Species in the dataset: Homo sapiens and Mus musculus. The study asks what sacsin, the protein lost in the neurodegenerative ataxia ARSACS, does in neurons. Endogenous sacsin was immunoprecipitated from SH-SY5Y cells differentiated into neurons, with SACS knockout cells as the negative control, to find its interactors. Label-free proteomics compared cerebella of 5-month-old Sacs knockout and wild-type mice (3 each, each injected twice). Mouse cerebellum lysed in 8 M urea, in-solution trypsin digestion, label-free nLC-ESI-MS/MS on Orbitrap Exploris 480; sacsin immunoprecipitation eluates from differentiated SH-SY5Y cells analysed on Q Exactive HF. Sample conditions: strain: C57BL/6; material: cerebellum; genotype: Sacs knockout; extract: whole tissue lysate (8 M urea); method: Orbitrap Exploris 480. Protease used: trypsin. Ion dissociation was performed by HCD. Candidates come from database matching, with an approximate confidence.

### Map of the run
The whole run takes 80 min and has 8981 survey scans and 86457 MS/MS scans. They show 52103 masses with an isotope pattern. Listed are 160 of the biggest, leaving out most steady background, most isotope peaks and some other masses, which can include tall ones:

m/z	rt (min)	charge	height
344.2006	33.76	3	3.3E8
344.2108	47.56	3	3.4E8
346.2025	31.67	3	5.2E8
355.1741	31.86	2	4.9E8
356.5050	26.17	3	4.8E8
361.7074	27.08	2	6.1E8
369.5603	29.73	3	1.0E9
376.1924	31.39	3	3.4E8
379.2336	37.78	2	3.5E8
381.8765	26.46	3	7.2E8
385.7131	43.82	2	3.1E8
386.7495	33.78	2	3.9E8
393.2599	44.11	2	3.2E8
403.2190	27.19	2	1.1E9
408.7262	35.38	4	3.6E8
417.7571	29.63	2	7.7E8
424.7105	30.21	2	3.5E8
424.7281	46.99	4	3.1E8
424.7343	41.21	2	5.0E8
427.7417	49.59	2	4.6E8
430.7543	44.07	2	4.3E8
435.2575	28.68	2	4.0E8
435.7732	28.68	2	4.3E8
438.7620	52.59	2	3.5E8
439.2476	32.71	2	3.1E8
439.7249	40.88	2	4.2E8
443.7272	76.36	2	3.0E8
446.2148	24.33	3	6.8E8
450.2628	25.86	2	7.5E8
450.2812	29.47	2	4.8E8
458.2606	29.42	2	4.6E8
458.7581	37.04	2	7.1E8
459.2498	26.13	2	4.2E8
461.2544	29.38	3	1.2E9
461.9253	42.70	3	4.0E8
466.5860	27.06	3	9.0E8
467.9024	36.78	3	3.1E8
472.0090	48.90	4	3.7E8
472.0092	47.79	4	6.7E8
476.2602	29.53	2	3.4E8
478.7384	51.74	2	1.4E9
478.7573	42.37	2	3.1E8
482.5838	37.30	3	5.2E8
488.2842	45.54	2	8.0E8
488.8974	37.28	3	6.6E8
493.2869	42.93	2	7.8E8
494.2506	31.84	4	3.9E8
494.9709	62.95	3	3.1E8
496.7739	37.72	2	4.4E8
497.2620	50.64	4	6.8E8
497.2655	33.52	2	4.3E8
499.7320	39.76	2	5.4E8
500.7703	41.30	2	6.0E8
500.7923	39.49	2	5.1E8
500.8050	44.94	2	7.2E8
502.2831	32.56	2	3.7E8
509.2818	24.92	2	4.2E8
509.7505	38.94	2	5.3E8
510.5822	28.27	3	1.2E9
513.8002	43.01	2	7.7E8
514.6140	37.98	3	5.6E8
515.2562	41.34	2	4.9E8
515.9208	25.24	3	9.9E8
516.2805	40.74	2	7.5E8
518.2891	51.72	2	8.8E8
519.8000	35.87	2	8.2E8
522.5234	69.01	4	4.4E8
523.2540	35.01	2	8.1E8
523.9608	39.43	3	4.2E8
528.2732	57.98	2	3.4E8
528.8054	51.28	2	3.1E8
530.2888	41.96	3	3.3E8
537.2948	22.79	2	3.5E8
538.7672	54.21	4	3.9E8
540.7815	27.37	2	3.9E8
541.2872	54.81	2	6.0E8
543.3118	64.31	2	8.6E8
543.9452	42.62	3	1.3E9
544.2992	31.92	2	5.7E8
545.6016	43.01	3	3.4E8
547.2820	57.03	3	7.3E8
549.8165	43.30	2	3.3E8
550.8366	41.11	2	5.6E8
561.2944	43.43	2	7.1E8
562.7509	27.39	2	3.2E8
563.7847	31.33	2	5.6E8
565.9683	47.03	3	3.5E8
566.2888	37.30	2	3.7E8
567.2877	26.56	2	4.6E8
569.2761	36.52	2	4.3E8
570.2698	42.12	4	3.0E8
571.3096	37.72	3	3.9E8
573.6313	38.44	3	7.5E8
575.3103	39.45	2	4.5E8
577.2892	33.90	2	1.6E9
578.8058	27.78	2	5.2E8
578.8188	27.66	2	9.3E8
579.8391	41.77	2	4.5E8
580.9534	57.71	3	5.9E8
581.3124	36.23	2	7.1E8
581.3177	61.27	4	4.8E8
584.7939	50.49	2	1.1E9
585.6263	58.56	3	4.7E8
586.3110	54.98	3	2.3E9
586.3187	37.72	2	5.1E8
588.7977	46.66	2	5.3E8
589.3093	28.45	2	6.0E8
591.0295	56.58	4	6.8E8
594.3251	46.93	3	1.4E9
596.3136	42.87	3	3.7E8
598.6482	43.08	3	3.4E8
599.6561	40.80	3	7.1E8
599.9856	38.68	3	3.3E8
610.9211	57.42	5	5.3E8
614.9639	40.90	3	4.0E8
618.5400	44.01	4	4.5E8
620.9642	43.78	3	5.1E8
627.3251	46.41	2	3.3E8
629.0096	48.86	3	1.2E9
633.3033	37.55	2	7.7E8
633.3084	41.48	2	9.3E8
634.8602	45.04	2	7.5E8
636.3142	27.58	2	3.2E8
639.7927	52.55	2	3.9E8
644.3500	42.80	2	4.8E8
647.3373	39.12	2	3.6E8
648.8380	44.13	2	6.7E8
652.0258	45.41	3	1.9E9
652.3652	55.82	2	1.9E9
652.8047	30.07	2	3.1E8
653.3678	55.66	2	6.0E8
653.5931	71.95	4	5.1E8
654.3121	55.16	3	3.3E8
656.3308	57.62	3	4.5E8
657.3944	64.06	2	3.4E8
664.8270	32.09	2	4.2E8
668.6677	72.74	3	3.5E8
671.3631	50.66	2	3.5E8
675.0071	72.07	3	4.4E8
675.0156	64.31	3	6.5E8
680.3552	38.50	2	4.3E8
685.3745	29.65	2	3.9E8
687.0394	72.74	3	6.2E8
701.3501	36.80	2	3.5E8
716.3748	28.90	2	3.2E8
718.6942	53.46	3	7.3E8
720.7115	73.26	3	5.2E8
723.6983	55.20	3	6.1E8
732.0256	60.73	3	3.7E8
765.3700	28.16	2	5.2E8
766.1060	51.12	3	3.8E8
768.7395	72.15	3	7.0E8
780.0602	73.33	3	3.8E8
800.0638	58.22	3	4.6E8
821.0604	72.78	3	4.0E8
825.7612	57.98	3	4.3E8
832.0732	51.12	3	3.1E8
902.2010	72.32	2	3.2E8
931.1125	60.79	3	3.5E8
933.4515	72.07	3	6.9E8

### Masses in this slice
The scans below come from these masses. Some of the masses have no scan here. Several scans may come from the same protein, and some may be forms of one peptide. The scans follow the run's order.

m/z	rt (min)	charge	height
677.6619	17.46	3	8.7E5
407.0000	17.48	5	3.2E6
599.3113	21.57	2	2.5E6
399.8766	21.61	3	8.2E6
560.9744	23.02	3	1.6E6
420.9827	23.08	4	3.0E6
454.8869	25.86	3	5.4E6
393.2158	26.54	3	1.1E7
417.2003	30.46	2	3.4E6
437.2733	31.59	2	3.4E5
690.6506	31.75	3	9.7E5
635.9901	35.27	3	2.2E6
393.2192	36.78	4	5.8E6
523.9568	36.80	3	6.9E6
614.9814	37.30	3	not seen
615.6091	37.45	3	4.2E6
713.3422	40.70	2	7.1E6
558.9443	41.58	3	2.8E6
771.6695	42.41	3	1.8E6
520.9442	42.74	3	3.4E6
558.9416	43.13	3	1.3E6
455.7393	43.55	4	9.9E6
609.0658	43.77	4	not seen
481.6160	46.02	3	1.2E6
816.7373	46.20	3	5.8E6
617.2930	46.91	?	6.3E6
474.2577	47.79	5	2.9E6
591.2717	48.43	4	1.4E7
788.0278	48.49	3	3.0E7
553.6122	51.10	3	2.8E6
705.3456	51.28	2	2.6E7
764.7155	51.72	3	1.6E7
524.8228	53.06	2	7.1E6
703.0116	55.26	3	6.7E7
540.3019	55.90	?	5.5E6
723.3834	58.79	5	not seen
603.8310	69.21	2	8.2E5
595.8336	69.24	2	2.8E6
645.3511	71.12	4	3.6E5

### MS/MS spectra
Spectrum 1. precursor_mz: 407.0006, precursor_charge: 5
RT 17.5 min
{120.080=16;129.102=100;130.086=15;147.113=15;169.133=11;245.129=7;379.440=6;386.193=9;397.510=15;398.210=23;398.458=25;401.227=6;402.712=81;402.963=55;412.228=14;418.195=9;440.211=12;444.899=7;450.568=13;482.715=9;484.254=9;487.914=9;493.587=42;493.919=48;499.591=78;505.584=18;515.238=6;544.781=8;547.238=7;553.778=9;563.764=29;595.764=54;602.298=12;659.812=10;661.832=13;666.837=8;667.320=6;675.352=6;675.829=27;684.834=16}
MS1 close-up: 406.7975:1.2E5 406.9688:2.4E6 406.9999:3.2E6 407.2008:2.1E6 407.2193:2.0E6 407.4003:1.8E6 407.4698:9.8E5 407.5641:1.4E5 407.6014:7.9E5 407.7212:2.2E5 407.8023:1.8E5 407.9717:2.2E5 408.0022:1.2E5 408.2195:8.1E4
Explained peaks:
418.20  y7++
482.72  y8++
547.24  y9++
595.76  y10++
397.51  y10+++
659.81  y11++
440.21  y11+++
505.58  y13+++
515.24  y9-CH4SO++
563.76  y10-CH4SO++
412.23  b7-H2O++
Hits: {"MKQEPVKPEEGRDM[Oxidation]ANR": "90%"}
From: Transforming protein RhoA (Rhoa, Q9QUI0)

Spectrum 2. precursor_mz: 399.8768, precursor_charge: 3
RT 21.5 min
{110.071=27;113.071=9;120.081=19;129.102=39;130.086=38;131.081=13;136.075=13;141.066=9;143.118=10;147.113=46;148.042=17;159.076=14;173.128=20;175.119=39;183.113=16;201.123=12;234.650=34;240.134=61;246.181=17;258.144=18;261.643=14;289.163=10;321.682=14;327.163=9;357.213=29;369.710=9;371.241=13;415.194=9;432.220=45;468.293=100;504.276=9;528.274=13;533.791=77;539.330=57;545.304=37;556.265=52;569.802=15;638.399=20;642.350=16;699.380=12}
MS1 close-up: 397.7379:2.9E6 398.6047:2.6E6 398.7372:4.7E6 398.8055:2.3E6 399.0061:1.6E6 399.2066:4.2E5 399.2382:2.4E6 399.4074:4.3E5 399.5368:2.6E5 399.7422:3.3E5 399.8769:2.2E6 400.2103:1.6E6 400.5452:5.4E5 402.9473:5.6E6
Explained peaks:
175.12  y1
432.22  y3
545.30  y4
642.35  y5
321.68  y5++
699.38  y6
533.79  y10++
556.27  b6
327.16  b7++
415.19  y3-NH3
528.27  y4-NH3
Hits: {"MGRGPGPLQER": "99%"}
From: Matrin-3 (Matr3, Q8K310)

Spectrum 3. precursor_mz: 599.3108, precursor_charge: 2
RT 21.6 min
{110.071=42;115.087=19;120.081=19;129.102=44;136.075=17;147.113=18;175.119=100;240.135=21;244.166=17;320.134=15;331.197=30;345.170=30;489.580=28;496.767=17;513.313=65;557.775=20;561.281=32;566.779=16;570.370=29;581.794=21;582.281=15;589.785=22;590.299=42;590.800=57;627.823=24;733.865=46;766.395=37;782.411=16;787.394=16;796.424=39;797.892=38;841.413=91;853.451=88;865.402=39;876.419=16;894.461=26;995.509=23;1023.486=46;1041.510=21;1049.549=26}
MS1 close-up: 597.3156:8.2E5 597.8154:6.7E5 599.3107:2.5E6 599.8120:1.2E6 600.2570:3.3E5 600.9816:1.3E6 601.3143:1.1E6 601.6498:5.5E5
Explained peaks:
175.12  y1
796.42  y7
853.45  y8
345.17  b3
766.40  b8
894.46  b9
1023.49  b10
496.77  y9-NH3++
1049.55  y10-NH3
995.51  a10
590.30  parent-H2O++
590.80  parent-NH3++
Hits: {"MGRGPGPLQER": "99%"}
From: Matrin-3 (Matr3, Q8K310)

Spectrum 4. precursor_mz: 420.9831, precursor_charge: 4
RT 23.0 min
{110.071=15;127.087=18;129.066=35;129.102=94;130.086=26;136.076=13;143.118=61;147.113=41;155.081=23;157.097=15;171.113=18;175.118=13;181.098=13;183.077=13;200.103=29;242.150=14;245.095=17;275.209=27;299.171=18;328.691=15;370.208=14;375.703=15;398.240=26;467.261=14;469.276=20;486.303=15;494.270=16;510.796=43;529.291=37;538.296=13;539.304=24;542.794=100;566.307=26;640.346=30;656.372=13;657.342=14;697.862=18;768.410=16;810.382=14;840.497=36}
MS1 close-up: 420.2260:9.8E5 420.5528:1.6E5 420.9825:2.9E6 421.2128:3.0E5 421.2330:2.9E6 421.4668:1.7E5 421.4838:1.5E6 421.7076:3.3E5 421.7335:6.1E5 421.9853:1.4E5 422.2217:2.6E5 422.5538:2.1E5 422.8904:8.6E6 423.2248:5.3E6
Explained peaks:
147.11  y1
275.21  y2
840.50  y7
494.27  y8++
542.79  y9++
157.10  b2
398.24  b4
469.28  b5
130.09  y1-NH3
510.80  y9-CH4SO++
697.86  y12-NH3++
129.10  a2
143.12  int GL-CO
171.11  int GL
200.10  int QA
242.15  int LQ
245.10  int PM[Oxidation]
299.17  int GLQ
370.21  int GLQA
110.07  H immonium
Hits: {"VGLQAQPM[Oxidation]HSELVKK": "99%"}
From: Ankyrin-2 (Ank2, Q8C8R3)

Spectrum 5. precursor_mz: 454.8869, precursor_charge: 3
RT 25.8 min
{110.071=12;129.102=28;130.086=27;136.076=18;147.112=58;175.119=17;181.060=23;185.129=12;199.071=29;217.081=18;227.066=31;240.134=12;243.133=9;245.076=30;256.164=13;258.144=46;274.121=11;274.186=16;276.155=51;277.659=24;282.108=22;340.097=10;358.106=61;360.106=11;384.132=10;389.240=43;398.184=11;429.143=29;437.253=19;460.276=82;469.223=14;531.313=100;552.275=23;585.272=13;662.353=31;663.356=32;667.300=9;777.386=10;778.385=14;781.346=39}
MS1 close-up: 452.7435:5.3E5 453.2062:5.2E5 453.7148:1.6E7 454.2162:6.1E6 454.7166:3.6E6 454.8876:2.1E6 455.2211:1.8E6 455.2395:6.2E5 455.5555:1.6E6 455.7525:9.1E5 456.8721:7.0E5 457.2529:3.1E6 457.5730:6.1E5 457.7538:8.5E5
Explained peaks:
175.12  y1
274.19  y2
437.25  y3
552.28  y4
667.30  y5
781.35  y7
398.18  b3
469.22  b4
110.07  H immonium
136.08  Y immonium
Hits: {"LM[Oxidation]HAIGGDDYVR": "99%"}
From: Prenylcysteine oxidase 1 (Pcyox1, Q9CQF9)
Probably mixed in: EDMAALEK (2+), giving y1 147.11, b2 245.08, y2 276.16, y3 389.24, y4 460.28, y5 531.31, y6 662.35

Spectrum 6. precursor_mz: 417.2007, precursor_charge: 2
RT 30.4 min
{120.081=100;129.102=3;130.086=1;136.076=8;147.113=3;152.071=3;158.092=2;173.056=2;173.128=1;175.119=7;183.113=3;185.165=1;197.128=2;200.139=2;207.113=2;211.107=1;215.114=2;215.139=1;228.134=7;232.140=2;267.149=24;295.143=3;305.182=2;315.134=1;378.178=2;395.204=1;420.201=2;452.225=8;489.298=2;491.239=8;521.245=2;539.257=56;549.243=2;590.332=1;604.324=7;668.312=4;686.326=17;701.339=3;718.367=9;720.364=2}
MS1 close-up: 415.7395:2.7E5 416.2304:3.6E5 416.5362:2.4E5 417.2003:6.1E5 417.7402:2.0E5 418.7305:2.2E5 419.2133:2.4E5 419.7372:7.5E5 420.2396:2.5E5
Explained peaks:
175.12  y1
232.14  y2
395.20  y3
452.23  y4
539.26  y5
686.33  y6
295.14  b2
158.09  y1-NH3
215.11  y2-NH3
378.18  y3-NH3
521.25  y5-H2O
668.31  y6-H2O
267.15  a2
120.08  F immonium
136.08  Y immonium
Hits: {"FFSGYGR": "99%"}
From: Serine/arginine-rich splicing factor 6 (Srsf6, Q3TWW8)

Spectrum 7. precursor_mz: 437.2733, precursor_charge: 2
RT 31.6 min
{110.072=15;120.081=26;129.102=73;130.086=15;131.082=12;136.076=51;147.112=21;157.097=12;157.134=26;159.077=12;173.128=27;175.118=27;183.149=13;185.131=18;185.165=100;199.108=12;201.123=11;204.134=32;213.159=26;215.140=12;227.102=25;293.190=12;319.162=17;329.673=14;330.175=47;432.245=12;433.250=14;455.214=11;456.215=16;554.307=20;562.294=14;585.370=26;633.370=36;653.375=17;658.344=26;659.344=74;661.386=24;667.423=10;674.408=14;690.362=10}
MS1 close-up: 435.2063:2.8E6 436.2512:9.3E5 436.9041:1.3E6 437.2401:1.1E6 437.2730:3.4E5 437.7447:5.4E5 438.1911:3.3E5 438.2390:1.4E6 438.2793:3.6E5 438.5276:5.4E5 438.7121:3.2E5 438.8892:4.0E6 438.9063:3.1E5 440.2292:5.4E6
Explained peaks:
147.11  y1
204.13  y2
661.39  y7
213.16  b2
129.10  y1-H2O
130.09  y1-NH3
185.17  a2
Hits: {"VLASVSLGK": "90%"}
From: Kinase suppressor of Ras 1 (Ksr1, Q61097)

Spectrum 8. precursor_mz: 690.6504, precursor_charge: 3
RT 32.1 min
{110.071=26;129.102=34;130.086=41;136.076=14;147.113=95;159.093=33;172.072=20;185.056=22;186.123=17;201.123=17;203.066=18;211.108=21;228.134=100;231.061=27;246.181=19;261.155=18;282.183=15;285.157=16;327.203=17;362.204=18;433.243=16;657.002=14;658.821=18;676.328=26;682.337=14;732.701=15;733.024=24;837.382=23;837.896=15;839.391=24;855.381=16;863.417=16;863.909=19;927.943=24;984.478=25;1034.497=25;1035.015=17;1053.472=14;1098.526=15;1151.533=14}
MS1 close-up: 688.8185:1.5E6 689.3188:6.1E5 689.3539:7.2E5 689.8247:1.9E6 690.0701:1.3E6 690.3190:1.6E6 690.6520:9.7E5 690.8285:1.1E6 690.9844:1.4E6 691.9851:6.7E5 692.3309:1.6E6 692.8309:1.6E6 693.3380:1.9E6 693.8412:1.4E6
Explained peaks:
147.11  y1
246.18  y2
172.07  b2
285.16  b3
837.38  b16++
129.10  y1-H2O
130.09  y1-NH3
110.07  H immonium
Hits: {"NGLSPLHM[Oxidation]AAQGDHVEC[Trioxidation]VK": "30%"}
From: Ankyrin-2 (Ank2, Q8C8R3), if the peptide is right

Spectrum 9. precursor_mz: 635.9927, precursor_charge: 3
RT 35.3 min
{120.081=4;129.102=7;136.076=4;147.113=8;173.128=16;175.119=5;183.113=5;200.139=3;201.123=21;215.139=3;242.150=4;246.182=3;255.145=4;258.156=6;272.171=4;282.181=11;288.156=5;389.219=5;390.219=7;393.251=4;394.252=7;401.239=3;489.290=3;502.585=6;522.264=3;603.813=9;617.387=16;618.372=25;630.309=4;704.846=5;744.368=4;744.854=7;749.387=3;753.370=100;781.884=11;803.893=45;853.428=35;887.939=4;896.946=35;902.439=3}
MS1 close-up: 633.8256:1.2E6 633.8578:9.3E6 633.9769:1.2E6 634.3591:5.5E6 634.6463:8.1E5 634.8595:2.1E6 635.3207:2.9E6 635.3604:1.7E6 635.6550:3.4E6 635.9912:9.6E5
Explained peaks:
175.12  y1
272.17  y2
522.26  y4
749.39  y6
603.81  y10++
704.85  y12++
753.37  y13++
803.89  y14++
853.43  y15++
896.95  y16++
201.12  b2
401.24  b4
255.15  y2-NH3
744.37  y13-H2O++
744.85  y13-NH3++
887.94  y16-H2O++
183.11  b2-H2O
282.18  b3-H2O
173.13  a2
258.16  int RT
288.16  int SVT
136.08  Y immonium
Hits: {"LSVTPSDRTAELNSYPR": "99%"}
From: Kinase suppressor of Ras 1 (Ksr1, Q61097)

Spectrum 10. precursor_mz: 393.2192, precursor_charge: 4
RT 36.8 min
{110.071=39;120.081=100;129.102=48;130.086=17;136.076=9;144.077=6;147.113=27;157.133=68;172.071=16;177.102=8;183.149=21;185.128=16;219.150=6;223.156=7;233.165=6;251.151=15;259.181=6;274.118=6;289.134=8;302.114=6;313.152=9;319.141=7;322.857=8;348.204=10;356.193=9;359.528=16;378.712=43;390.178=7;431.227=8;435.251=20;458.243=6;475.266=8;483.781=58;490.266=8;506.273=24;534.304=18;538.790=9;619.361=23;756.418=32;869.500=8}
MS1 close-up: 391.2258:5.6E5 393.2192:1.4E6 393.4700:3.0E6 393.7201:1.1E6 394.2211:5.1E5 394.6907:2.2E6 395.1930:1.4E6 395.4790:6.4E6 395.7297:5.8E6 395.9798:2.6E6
Explained peaks:
147.11  y1
506.27  y4
619.36  y5
756.42  y6
378.71  y6++
869.50  y7
435.25  y7++
483.78  y8++
322.86  y8+++
534.30  y9++
185.13  b2
356.19  b4
129.10  y1-H2O
130.09  y1-NH3
475.27  y8-NH3++
157.13  a2
144.08  int NG-CO
172.07  int NG
223.16  int LH-CO
251.15  int LH
289.13  int C[Carbamidomethyl]K
319.14  int NGF
348.20  int PLH
110.07  H immonium
120.08  F immonium
Hits: {"ALNGFTPLHIAC[Carbamidomethyl]KK": "99%"}
From: Ankyrin-2 (Ank2, Q8C8R3) (or a close relative)

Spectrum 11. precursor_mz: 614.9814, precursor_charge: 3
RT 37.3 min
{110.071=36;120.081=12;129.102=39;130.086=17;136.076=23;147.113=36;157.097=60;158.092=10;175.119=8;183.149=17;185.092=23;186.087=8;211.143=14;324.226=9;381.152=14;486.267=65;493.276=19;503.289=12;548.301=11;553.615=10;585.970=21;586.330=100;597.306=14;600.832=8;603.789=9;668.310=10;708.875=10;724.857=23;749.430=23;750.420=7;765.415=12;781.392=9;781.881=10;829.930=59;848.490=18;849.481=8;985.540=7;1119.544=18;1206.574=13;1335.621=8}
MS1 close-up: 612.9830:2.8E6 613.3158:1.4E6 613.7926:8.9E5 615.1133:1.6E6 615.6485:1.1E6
Explained peaks:
147.11  y1
1119.54  y10
1206.57  y11
603.79  y11++
1335.62  y12
668.31  y12++
724.86  y13++
781.39  y14++
829.93  y15++
553.62  y15+++
585.97  y16+++
185.09  b2
129.10  y1-H2O
130.09  y1-NH3
157.10  a2
324.23  int PLL
Hits: {"SPPLLESPDASRESMVK": "90%"}
From: Sorting nexin-17 (Snx17, Q8BVL3)

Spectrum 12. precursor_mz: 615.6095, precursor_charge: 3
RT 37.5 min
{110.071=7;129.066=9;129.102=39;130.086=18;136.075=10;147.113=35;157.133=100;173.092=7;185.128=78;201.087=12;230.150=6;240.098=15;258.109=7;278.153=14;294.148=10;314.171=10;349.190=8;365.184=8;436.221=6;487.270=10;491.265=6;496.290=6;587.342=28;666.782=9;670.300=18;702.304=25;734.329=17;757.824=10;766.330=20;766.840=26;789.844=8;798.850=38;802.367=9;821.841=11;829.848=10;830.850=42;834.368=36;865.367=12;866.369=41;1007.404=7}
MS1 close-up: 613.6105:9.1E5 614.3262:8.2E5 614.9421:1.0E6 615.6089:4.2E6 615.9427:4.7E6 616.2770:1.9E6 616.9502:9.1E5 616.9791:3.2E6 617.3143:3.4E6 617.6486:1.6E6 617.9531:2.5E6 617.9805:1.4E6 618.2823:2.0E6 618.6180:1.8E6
Explained peaks:
147.11  y1
278.15  y2
349.19  y3
436.22  y4
666.78  y11++
702.30  y12++
766.33  y13++
830.85  y14++
866.37  y15++
185.13  b2
314.17  b3
129.10  y1-H2O
130.09  y1-NH3
670.30  y12-CH4SO++
734.33  y13-CH4SO++
798.85  y14-CH4SO++
821.84  y14-H2O++
834.37  y15-CH4SO++
157.13  a2
173.09  int AE-CO
201.09  int AE
240.10  int EQ-H2O
258.11  int EQ
136.08  Y immonium
Hits: {"LAEQAERYDDM[Oxidation]ASAMK": "65%", "LAEQAERYDDM[Dioxidation]AAAMK": "20%"}
The evidence is split between these peptides.
From: 14-3-3 protein eta (Ywhah, P68510), if the peptide is right

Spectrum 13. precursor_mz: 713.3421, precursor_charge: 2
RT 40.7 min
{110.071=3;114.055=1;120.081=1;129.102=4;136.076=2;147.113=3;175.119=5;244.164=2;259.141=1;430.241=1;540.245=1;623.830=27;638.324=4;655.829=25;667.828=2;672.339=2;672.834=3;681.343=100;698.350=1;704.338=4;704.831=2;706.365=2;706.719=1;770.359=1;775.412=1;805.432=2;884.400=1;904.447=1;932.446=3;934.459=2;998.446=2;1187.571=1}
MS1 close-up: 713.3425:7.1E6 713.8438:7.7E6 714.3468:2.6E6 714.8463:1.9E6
Explained peaks:
175.12  y1
655.83  y11++
932.45  b8
540.25  b9++
259.14  y2-NH3
430.24  y4-CH4SO
934.46  y8-CH4SO
623.83  y11-CH4SO++
638.32  b6-H2O
1187.57  b11-CH4SO
904.45  a8
681.34  parent-CH4SO++
704.34  parent-H2O++
704.83  parent-NH3++
120.08  F immonium
Hits: {"DGVREVFEM[Oxidation]ATR": "99%"}
From: Transforming protein RhoA (Rhoa, Q9QUI0)

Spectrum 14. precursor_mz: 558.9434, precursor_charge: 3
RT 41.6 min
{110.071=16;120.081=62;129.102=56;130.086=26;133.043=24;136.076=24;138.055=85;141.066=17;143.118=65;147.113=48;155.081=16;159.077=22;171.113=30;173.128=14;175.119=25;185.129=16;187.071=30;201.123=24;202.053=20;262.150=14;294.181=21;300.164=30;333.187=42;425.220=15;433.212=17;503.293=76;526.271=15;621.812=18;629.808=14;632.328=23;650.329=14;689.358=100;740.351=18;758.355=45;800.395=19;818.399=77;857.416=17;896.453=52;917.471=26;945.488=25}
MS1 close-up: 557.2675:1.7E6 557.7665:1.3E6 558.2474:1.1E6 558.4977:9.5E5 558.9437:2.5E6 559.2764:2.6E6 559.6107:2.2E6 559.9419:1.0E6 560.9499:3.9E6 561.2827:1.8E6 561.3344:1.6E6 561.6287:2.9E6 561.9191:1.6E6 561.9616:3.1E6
Explained peaks:
175.12  y1
262.15  y2
333.19  y3
503.29  y5
632.33  y6
689.36  y7
818.40  y8
917.47  y9
621.81  y12++
185.13  b2
433.21  b4
758.36  b7
857.42  b8
800.40  y8-H2O
740.35  b7-H2O
141.07  int AS-H2O
143.12  int GL-CO
159.08  int AS
171.11  int GL
187.07  int EG
425.22  int PPMV
Hits: {"LATM[Oxidation]PPMVEGEGLASR": "95%"}
From: Ankyrin-2 (Ank2, Q8C8R3)

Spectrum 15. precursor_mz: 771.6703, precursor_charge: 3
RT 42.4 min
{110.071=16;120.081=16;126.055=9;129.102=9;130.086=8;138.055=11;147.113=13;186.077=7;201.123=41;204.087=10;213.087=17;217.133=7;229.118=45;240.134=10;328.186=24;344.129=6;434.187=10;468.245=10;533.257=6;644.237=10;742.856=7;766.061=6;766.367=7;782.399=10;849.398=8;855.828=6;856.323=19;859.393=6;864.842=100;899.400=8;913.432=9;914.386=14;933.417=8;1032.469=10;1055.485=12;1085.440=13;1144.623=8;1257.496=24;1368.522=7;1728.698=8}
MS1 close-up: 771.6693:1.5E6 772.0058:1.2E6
Explained peaks:
147.11  y1
434.19  y4
533.26  y5
1085.44  y10
1257.50  y12
864.84  y16++
229.12  b2
328.19  b3
129.10  y1-H2O
130.09  y1-NH3
1368.52  y13-NH3
856.32  y16-NH3++
468.25  b5-H2O
201.12  a2
213.09  int PD
344.13  int PDM
644.24  int PDMQGD
110.07  H immonium
Hits: {"DLVASVPDMQGDGEDNHVDGDK": "90%"}
From: Dr1-associated corepressor (Drap1, Q9D6N5)

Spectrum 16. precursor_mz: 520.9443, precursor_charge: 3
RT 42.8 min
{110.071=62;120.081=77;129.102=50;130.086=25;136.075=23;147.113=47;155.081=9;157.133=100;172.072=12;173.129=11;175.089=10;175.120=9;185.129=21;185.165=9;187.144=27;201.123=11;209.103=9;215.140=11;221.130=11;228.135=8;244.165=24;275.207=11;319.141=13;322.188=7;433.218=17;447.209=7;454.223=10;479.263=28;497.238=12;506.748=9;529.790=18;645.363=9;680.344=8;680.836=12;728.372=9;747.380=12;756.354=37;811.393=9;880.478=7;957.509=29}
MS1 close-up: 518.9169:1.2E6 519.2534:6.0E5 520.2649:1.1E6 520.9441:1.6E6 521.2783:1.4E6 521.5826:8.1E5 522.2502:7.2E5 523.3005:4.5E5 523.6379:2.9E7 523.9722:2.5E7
Compared with scan 10, this peptide measures about 9.04 Da lighter. Shared peaks include scan 10's b2 and y1. Shifted by that mass, divided by the ion's charge: scan 10's y4 to 497.24, y6 to 747.38, y8++ to 479.26, y9++ to 529.79.
Explained peaks:
147.11  y1
275.21  y2
497.24  y4
747.38  y6
957.51  y8
479.26  y8++
529.79  y9++
185.13  b2
129.10  y1-H2O
130.09  y1-NH3
680.34  y12-NH3++
157.13  a2
172.07  int NG
228.14  int LN
319.14  int NGF
322.19  int HIA
110.07  H immonium
120.08  F immonium
Hits: {"ALNGFTPLHIAC[Trioxidation]KK": "85%"}
From: Ankyrin-2 (Ank2, Q8C8R3) (or a close relative)

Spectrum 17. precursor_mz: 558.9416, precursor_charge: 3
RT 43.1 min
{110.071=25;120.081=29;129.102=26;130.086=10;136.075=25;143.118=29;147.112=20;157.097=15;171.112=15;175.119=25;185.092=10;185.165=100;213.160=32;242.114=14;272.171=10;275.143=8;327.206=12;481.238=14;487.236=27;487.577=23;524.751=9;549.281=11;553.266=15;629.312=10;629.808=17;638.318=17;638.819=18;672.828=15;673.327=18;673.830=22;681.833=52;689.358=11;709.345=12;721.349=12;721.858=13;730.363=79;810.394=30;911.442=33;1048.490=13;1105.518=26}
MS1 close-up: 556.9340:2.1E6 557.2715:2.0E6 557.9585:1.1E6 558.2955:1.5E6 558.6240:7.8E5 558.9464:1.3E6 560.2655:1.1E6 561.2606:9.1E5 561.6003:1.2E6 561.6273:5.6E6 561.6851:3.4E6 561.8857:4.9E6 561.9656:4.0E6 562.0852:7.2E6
Explained peaks:
175.12  y1
689.36  y7
629.81  y12++
553.27  parent-NH3+++
Hits: {"LATMPPM[Oxidation]VEGEGLASR": "30%"}
From: Ankyrin-2 (Ank2, Q8C8R3), if the peptide is right

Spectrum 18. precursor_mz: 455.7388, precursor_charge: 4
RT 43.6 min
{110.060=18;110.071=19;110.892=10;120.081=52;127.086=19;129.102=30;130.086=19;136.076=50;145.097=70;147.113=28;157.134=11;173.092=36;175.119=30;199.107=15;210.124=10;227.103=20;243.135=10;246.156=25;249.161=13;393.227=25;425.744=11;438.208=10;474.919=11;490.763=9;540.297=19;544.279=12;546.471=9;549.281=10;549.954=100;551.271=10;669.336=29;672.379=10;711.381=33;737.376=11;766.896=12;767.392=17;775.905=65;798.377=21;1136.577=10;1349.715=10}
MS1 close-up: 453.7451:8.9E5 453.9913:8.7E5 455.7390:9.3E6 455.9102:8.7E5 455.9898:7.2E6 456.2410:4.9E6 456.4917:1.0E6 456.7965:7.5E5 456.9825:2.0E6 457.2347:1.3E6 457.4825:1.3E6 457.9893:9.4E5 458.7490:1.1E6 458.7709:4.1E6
Explained peaks:
175.12  y1
246.16  y2
393.23  y3
540.30  y4
669.34  y5
798.38  y6
711.38  y11++
775.91  y12++
549.95  y13+++
173.09  b2
549.28  b14+++
766.90  y12-H2O++
767.39  y12-NH3++
145.10  a2
199.11  int TP
227.10  int PE
243.14  int LE
120.08  F immonium
Hits: {"ATPEERPKLEEFFAR": "99%"}
From: Glucose-6-phosphate 1-dehydrogenase X (G6pdx, Q00612)

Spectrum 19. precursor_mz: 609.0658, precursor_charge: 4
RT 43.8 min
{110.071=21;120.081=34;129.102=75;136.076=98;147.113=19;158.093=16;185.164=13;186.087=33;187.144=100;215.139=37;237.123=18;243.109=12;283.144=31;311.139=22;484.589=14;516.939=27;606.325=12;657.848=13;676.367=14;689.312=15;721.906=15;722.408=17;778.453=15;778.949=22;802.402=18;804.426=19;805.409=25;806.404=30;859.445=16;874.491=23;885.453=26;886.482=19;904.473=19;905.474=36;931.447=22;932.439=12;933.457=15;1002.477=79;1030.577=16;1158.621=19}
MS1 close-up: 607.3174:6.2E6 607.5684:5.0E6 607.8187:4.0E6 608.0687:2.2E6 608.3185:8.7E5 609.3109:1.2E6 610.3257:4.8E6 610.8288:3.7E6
Explained peaks:
147.11  y1
657.85  y11++
484.59  y12+++
516.94  y13+++
885.45  b7
129.10  y1-H2O
110.07  H immonium
120.08  F immonium
136.08  Y immonium
Hits: {"KYHIDLDPHFNDILGQHSRK": "60%"}
From: Casein kinase II subunit alpha' (Csnk2a2, O54833), if the peptide is right

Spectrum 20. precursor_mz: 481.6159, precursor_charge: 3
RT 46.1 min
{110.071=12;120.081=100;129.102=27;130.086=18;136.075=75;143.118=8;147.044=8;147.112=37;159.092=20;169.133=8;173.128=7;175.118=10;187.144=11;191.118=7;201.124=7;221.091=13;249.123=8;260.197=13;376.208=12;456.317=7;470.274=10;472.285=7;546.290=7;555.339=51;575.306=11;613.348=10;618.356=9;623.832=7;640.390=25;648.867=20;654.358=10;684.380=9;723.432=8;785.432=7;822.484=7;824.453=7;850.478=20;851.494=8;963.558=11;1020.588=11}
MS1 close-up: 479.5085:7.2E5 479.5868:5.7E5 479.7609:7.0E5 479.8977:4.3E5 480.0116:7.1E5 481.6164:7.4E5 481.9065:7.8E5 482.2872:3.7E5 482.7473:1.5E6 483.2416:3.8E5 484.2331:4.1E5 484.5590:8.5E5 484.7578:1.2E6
Explained peaks:
147.11  y1
260.20  y2
456.32  y4
555.34  y10++
640.39  y12++
221.09  b2
648.87  b12++
129.10  y1-H2O
130.09  y1-NH3
654.36  int PDRTAL
136.08  Y immonium
Hits: {"YGIPDRTALPVIK": "99%"}
From: VWFA and cache domain-containing protein 1 (Cachd1, Q6PDJ1)

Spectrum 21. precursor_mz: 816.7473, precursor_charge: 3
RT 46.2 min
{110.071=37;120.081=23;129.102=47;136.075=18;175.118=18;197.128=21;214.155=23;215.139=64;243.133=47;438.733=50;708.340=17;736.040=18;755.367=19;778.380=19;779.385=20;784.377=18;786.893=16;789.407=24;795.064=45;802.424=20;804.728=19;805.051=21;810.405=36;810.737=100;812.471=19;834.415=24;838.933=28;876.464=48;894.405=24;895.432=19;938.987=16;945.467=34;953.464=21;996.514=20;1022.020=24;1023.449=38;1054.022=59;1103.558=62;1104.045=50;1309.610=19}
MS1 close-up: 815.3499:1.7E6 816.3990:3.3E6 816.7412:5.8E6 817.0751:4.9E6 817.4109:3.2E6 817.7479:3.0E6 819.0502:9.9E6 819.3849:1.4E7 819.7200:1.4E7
Explained peaks:
175.12  y1
876.46  y8
438.73  y8++
838.93  y15++
938.99  y17++
996.51  y18++
1054.02  y19++
1103.56  y20++
736.04  y20+++
243.13  b2
786.89  b14++
1022.02  b18++
778.38  b14-NH3++
215.14  a2
810.74  parent-H2O+++
Hits: {"ELVDDSITNVKKDDPM[Oxidation]LLSSGR": "90%"}
From: Protein-L-isoaspartate(D-aspartate) O-methyltransferase (Pcmt1, P23506)

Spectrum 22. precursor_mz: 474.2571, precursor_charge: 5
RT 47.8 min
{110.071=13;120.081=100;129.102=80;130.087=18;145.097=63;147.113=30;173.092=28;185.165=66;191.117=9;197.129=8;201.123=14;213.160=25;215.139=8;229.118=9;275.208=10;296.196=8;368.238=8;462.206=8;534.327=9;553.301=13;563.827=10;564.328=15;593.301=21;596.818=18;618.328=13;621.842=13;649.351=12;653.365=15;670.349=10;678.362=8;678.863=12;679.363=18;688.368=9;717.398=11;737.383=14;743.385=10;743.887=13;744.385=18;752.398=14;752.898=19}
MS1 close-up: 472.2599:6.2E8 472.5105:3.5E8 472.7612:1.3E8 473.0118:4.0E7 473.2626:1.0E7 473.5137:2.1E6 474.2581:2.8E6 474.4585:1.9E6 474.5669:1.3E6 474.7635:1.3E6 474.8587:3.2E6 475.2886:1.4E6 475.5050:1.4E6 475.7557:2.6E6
Explained peaks:
147.11  y1
275.21  y2
534.33  y5
649.35  y6
596.82  y12++
653.37  y13++
593.30  b6
129.10  y1-H2O
130.09  y1-NH3
462.21  b5-H2O
110.07  H immonium
Hits: {"EGHVGLVQELLGRGSSVDSATKK": "90%"}
From: Ankyrin-2 (Ank2, Q8C8R3)

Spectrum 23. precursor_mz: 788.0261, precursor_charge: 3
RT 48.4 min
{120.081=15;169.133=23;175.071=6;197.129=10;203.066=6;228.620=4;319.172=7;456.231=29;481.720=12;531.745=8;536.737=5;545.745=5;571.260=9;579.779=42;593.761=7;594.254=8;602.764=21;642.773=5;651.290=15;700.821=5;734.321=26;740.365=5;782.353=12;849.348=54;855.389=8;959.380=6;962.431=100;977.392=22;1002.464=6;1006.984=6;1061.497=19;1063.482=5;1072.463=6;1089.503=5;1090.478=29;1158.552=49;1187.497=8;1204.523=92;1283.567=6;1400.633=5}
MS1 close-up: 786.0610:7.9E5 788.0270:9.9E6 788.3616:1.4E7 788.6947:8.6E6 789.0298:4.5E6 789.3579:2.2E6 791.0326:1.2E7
Explained peaks:
319.17  y3
456.23  y4
228.62  y4++
571.26  y5
734.32  y6
849.35  y7
962.43  y8
481.72  y8++
1061.50  y9
1158.55  y10
579.78  y10++
203.07  b2
977.39  b9
1090.48  b10
545.75  b10++
1204.52  b11
602.76  b11++
651.29  b12++
1400.63  b13
700.82  b13++
959.38  b9-H2O
1072.46  b10-H2O
536.74  b10-H2O++
1187.50  b11-NH3
593.76  b11-H2O++
594.25  b11-NH3++
1283.57  b12-H2O
642.77  b12-NH3++
175.07  a2
782.35  parent-NH3+++
169.13  int PV-CO
197.13  int PV
120.08  F immonium
Hits: {"DSFDDRGPSLNPVLDYDHGSR": "99%"}
From: Matrin-3 (Matr3, Q8K310)

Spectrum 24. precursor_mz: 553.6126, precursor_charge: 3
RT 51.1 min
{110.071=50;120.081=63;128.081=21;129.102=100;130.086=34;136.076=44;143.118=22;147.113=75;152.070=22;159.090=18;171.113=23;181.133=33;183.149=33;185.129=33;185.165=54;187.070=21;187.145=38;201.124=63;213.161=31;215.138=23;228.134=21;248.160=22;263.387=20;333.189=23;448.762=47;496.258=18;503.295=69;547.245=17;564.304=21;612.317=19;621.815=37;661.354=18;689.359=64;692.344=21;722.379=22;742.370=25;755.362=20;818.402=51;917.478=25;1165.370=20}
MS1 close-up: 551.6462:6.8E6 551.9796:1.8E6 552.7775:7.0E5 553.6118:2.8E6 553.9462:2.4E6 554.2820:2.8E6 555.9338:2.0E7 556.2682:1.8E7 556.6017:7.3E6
Against scan 14, this peptide measures about 15.99 Da lighter. Recurring here: that scan's b2, y3, y5, y7, y8, y9 and y12++. Shifted by that mass: that scan's b7 to 742.37.
Explained peaks:
333.19  y3
503.30  y5
689.36  y7
818.40  y8
917.48  y9
621.82  y12++
185.13  b2
742.37  b7
496.26  b5-H2O
Hits: {"LATMPPMVEGEGLASR": "90%"}
From: Ankyrin-2 (Ank2, Q8C8R3)

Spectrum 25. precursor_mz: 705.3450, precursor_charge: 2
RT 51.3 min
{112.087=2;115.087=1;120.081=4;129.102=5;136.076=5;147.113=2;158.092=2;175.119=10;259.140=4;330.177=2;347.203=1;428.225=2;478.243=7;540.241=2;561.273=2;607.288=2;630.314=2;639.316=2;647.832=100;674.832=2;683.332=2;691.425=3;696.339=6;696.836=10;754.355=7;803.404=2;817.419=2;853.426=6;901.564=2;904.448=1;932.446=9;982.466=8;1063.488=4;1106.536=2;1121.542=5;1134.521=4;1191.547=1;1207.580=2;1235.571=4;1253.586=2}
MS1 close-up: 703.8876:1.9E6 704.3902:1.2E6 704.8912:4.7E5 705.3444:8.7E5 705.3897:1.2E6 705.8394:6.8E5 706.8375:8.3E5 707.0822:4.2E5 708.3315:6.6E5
Compared with scan 13, this peptide measures about 15.99 Da lighter. Shared peaks include that scan's b8 and y1. Moved by the same mass, divided by the ion's charge: scan 13's y11++ to 647.83.
Explained peaks:
175.12  y1
347.20  y3
478.24  y4
607.29  y5
754.36  y6
853.43  y7
982.47  y8
647.83  y11++
428.23  b4
803.40  b7
932.45  b8
1063.49  b9
1134.52  b10
1235.57  b11
158.09  y1-NH3
259.14  y2-NH3
330.18  y3-NH3
1121.54  y9-NH3
561.27  y9-NH3++
540.24  b5-NH3
904.45  a8
1106.54  a10
1207.58  a11
696.34  parent-H2O++
696.84  parent-NH3++
112.09  R-NH3 immonium
120.08  F immonium
Hits: {"DGVREVFEMATR": "99%"}
From: Transforming protein RhoA (Rhoa, Q9QUI0)

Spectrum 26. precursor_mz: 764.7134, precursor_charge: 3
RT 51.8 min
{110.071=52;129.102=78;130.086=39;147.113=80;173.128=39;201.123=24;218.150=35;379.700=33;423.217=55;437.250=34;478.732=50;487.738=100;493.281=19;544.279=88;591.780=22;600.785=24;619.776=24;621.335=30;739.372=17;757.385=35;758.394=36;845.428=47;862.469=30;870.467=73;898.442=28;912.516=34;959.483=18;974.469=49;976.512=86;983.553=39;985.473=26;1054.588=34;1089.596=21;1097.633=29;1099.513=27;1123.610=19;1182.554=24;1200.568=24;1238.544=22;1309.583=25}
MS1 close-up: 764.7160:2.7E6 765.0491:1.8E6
Explained peaks:
147.11  y1
218.15  y2
493.28  y4
621.34  y5
758.39  y6
379.70  y6++
845.43  y7
423.22  y7++
974.47  y8
487.74  y8++
544.28  y9++
1238.54  y10
619.78  y10++
1309.58  y11
757.39  b7
870.47  b8
983.55  b9
1054.59  b10
129.10  y1-H2O
130.09  y1-NH3
201.12  y2-NH3
478.73  y8-H2O++
739.37  b7-H2O
110.07  H immonium
Hits: {"KVDGQQTIIAC[Trioxidation]IESHQFQAK": "90%"}
From: F-actin-capping protein subunit alpha-2 (Capza2, P47754)

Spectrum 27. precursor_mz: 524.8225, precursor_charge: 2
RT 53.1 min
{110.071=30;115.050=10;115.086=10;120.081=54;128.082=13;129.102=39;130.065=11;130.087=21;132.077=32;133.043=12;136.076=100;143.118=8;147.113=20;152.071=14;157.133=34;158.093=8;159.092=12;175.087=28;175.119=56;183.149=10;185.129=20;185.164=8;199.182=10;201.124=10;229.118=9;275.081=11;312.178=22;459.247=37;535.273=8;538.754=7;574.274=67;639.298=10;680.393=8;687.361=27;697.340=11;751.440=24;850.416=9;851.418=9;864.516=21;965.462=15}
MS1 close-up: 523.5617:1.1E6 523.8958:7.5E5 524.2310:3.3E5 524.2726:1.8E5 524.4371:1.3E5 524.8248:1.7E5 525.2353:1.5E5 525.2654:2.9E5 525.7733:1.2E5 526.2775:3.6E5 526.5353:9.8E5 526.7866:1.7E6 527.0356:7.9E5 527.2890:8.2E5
Explained peaks: none
Hits: not identified

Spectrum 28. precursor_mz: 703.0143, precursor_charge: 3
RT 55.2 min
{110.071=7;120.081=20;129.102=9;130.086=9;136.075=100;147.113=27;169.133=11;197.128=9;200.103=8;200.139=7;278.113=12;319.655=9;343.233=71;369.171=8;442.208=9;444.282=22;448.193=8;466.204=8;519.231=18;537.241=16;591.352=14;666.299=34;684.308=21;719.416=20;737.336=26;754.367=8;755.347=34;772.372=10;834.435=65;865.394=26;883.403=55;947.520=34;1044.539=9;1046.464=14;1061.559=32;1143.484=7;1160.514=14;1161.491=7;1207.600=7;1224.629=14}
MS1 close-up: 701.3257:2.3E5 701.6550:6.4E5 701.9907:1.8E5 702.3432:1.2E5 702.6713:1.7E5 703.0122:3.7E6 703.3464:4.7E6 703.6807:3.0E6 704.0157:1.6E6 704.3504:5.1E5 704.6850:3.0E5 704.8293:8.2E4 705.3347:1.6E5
Explained peaks:
147.11  y1
343.23  y3
444.28  y4
591.35  y5
719.42  y6
834.44  y7
947.52  y8
1061.56  y9
1224.63  y10
466.20  b5
537.24  b6
684.31  b7
755.35  b8
883.40  b9
442.21  b9++
1046.46  b10
1160.51  b11
129.10  y1-H2O
130.09  y1-NH3
1044.54  y9-NH3
1207.60  y10-NH3
448.19  b5-H2O
519.23  b6-H2O
666.30  b7-H2O
737.34  b8-H2O
369.17  b8-H2O++
865.39  b9-H2O
1143.48  b11-NH3
169.13  int PV-CO
197.13  int PV
200.10  int AQ
278.11  int YN
110.07  H immonium
120.08  F immonium
136.08  Y immonium
Hits: {"EGAAHAFAQYNLDQFTPVK": "99%"}
From: F-actin-capping protein subunit alpha-2 (Capza2, P47754)

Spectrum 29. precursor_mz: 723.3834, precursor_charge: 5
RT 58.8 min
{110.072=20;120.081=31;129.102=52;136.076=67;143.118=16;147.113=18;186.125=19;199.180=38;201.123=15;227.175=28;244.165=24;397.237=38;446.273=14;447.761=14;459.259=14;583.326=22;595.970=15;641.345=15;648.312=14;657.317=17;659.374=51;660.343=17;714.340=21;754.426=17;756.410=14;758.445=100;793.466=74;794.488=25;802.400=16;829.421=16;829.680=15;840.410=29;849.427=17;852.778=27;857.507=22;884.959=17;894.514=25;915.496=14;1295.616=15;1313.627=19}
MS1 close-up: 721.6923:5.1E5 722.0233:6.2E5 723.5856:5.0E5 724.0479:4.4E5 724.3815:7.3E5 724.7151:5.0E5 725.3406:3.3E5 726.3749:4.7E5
Explained peaks:
446.27  y4
583.33  y5
793.47  y7
397.24  y7++
894.51  y8
447.76  y8++
852.78  b24+++
143.12  a2
110.07  H immonium
136.08  Y immonium
Hits: {"LGKTEIVQLLLQHM[Oxidation]AHPDAATTNGYTPLHISAR": "60%"}
From: Ankyrin-2 (Ank2, Q8C8R3), if the peptide is right

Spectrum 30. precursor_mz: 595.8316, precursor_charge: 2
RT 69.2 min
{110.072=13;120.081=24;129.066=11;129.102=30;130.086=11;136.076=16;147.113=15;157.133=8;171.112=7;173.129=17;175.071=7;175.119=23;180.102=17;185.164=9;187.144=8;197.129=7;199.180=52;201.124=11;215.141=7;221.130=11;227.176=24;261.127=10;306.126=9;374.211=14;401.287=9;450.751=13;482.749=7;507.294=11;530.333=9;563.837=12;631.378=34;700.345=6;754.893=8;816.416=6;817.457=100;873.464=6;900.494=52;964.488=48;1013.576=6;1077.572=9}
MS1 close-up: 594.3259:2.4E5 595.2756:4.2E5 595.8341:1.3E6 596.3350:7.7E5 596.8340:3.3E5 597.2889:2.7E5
Explained peaks:
175.12  y1
401.29  y3
530.33  y4
631.38  y5
817.46  y6
964.49  y7
482.75  y7++
1077.57  y8
227.18  b2
374.21  b3
900.49  y7-CH4SO
450.75  y7-CH4SO++
1013.58  y8-CH4SO
199.18  a2
563.84  parent-CH4SO++
261.13  int LM[Oxidation]
Hits: {"ILM[Oxidation]WTELIR": "99%"}
From: NADH dehydrogenase [ubiquinone] iron-sulfur protein 8, mitochondrial (Ndufs8, Q8K3J1)

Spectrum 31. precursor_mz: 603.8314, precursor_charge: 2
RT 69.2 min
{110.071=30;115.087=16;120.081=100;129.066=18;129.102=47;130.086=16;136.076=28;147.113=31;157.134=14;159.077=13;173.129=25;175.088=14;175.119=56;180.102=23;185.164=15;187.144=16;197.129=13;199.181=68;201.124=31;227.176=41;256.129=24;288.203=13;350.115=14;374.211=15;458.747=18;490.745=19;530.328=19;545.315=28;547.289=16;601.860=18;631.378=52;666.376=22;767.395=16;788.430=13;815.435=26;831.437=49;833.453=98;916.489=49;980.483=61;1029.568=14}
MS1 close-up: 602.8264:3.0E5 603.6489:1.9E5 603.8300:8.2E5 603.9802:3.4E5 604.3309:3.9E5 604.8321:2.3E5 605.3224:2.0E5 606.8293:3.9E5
Relative to scan 30, the neutral mass is about 16.00 Da heavier. The peaks in common include scan 30's b2, b3, y1, y4 and y5. Moved by the same mass, divided by the ion's charge: that scan's y6 to 833.45, y7 to 980.48, y7++ to 490.75.
Explained peaks:
175.12  y1
288.20  y2
530.33  y4
631.38  y5
833.45  y6
980.48  y7
490.75  y7++
547.29  y8++
227.18  b2
374.21  b3
815.44  y6-H2O
916.49  y7-CH4SO
458.75  y7-CH4SO++
1029.57  y8-CH4SO
199.18  a2
350.12  int M[Oxidation]W[Oxidation]
Hits: {"ILM[Oxidation]W[Oxidation]TELIR": "90%"}
From: NADH dehydrogenase [ubiquinone] iron-sulfur protein 8, mitochondrial (Ndufs8, Q8K3J1)

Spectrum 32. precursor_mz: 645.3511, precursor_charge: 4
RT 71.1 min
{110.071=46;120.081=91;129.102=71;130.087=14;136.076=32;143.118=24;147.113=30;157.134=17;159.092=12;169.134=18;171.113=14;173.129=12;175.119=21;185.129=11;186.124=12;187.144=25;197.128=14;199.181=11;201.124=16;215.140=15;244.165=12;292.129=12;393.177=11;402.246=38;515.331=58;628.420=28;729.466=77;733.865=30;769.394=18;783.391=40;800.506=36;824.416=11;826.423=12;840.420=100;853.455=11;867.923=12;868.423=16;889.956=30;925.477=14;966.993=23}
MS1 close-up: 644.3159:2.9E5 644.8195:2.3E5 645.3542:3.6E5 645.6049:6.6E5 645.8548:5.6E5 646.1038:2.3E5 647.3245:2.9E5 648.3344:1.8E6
Explained peaks:
175.12  y1
402.25  y3
515.33  y4
628.42  y5
729.47  y6
800.51  y7
292.13  b3
393.18  b4
853.46  b8
733.87  b14++
783.39  b15++
840.42  b16++
889.96  b17++
925.48  b18++
966.99  b19-H2O++
143.12  int VA-CO
157.13  int IA-CO
171.11  int VA
185.13  int IA
187.14  int TL-CO
197.13  int TL-H2O
215.14  int TL
110.07  H immonium
120.08  F immonium
136.08  Y immonium
Hits: {"SGFTPLHIAAHYGNVNVATLLLNR": "99%"}
From: Ankyrin-2 (Ank2, Q8C8R3)

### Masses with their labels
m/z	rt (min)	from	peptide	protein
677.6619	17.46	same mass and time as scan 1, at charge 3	MKQEPVKPEEGRDM[Oxidation]ANR	Rhoa
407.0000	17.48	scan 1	MKQEPVKPEEGRDM[Oxidation]ANR	Rhoa
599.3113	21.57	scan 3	MGRGPGPLQER	Matr3
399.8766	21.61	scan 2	MGRGPGPLQER	Matr3
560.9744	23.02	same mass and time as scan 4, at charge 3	VGLQAQPM[Oxidation]HSELVKK	Ank2
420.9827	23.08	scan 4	VGLQAQPM[Oxidation]HSELVKK	Ank2
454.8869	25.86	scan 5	LM[Oxidation]HAIGGDDYVR	Pcyox1
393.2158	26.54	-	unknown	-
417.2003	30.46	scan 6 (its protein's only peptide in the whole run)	FFSGYGR	Srsf6 (rests on one peptide)
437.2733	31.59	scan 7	VLASVSLGK	Ksr1
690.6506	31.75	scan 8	NGLSPLHM[Oxidation]AAQGDHVEC[Trioxidation]VK (only a guess)	Ank2, if the peptide is right
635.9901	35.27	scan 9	LSVTPSDRTAELNSYPR	Ksr1
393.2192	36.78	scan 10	ALNGFTPLHIAC[Carbamidomethyl]KK	Ank2 (or a close relative)
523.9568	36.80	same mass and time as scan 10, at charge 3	ALNGFTPLHIAC[Carbamidomethyl]KK	Ank2 (or a close relative)
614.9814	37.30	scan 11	SPPLLESPDASRESMVK	Snx17
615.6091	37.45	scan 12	LAEQAERYDDM[Oxidation]ASAMK (uncertain)	Ywhah, if the peptide is right
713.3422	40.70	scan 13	DGVREVFEM[Oxidation]ATR	Rhoa
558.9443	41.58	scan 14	LATM[Oxidation]PPMVEGEGLASR	Ank2
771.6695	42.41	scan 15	DLVASVPDMQGDGEDNHVDGDK	Drap1
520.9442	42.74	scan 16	ALNGFTPLHIAC[Trioxidation]KK	Ank2 (or a close relative)
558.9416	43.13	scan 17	LATMPPM[Oxidation]VEGEGLASR (only a guess)	Ank2, if the peptide is right
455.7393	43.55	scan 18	ATPEERPKLEEFFAR	G6pdx
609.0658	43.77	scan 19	KYHIDLDPHFNDILGQHSRK (uncertain)	Csnk2a2, if the peptide is right
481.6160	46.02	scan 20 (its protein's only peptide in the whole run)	YGIPDRTALPVIK	Cachd1 (rests on one peptide)
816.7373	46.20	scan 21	ELVDDSITNVKKDDPM[Oxidation]LLSSGR	Pcmt1
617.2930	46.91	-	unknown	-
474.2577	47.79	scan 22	EGHVGLVQELLGRGSSVDSATKK	Ank2
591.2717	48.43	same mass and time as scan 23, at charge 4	DSFDDRGPSLNPVLDYDHGSR	Matr3
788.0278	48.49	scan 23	DSFDDRGPSLNPVLDYDHGSR	Matr3
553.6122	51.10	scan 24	LATMPPMVEGEGLASR	Ank2
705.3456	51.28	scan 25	DGVREVFEMATR	Rhoa
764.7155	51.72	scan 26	KVDGQQTIIAC[Trioxidation]IESHQFQAK	Capza2
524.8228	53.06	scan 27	unknown	-
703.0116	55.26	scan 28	EGAAHAFAQYNLDQFTPVK	Capza2
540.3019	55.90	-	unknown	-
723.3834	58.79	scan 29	LGKTEIVQLLLQHM[Oxidation]AHPDAATTNGYTPLHISAR (uncertain)	Ank2, if the peptide is right
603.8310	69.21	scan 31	ILM[Oxidation]W[Oxidation]TELIR	Ndufs8
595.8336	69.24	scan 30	ILM[Oxidation]WTELIR	Ndufs8
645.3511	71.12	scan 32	SGFTPLHIAAHYGNVNVATLLLNR	Ank2

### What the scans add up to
- Scans 1, 13 and 25: 2 peptides of Transforming protein RhoA (Rhoa, Q9QUI0). These scans cover residues 134-150 and 165-176 of its 193 residues.
- Scans 2, 3 and 23: 2 peptides of Matrin-3 (Matr3, Q8K310). These scans cover residues 187-207 and 253-263 of its 846 residues.
- Scans 4, 10, 14, 16, 22, 24 and 32: 5 peptides of Ankyrin-2 (Ank2, Q8C8R3). These scans cover residues 74-96, 232-255, 395-408, 1014-1029 and 1161-1175 of its 3898 residues. 1 of the peptides could also come from a close relative. Scans 8, 17 and 29 may belong here too.
- Scans 7 and 9: 2 peptides of Kinase suppressor of Ras 1 (Ksr1, Q61097). These scans cover residues 90-106 and 792-800 of its 873 residues.
- Scans 26 and 28: 2 peptides of F-actin-capping protein subunit alpha-2 (Capza2, P47754). These scans cover residues 48-66 and 147-166 of its 286 residues.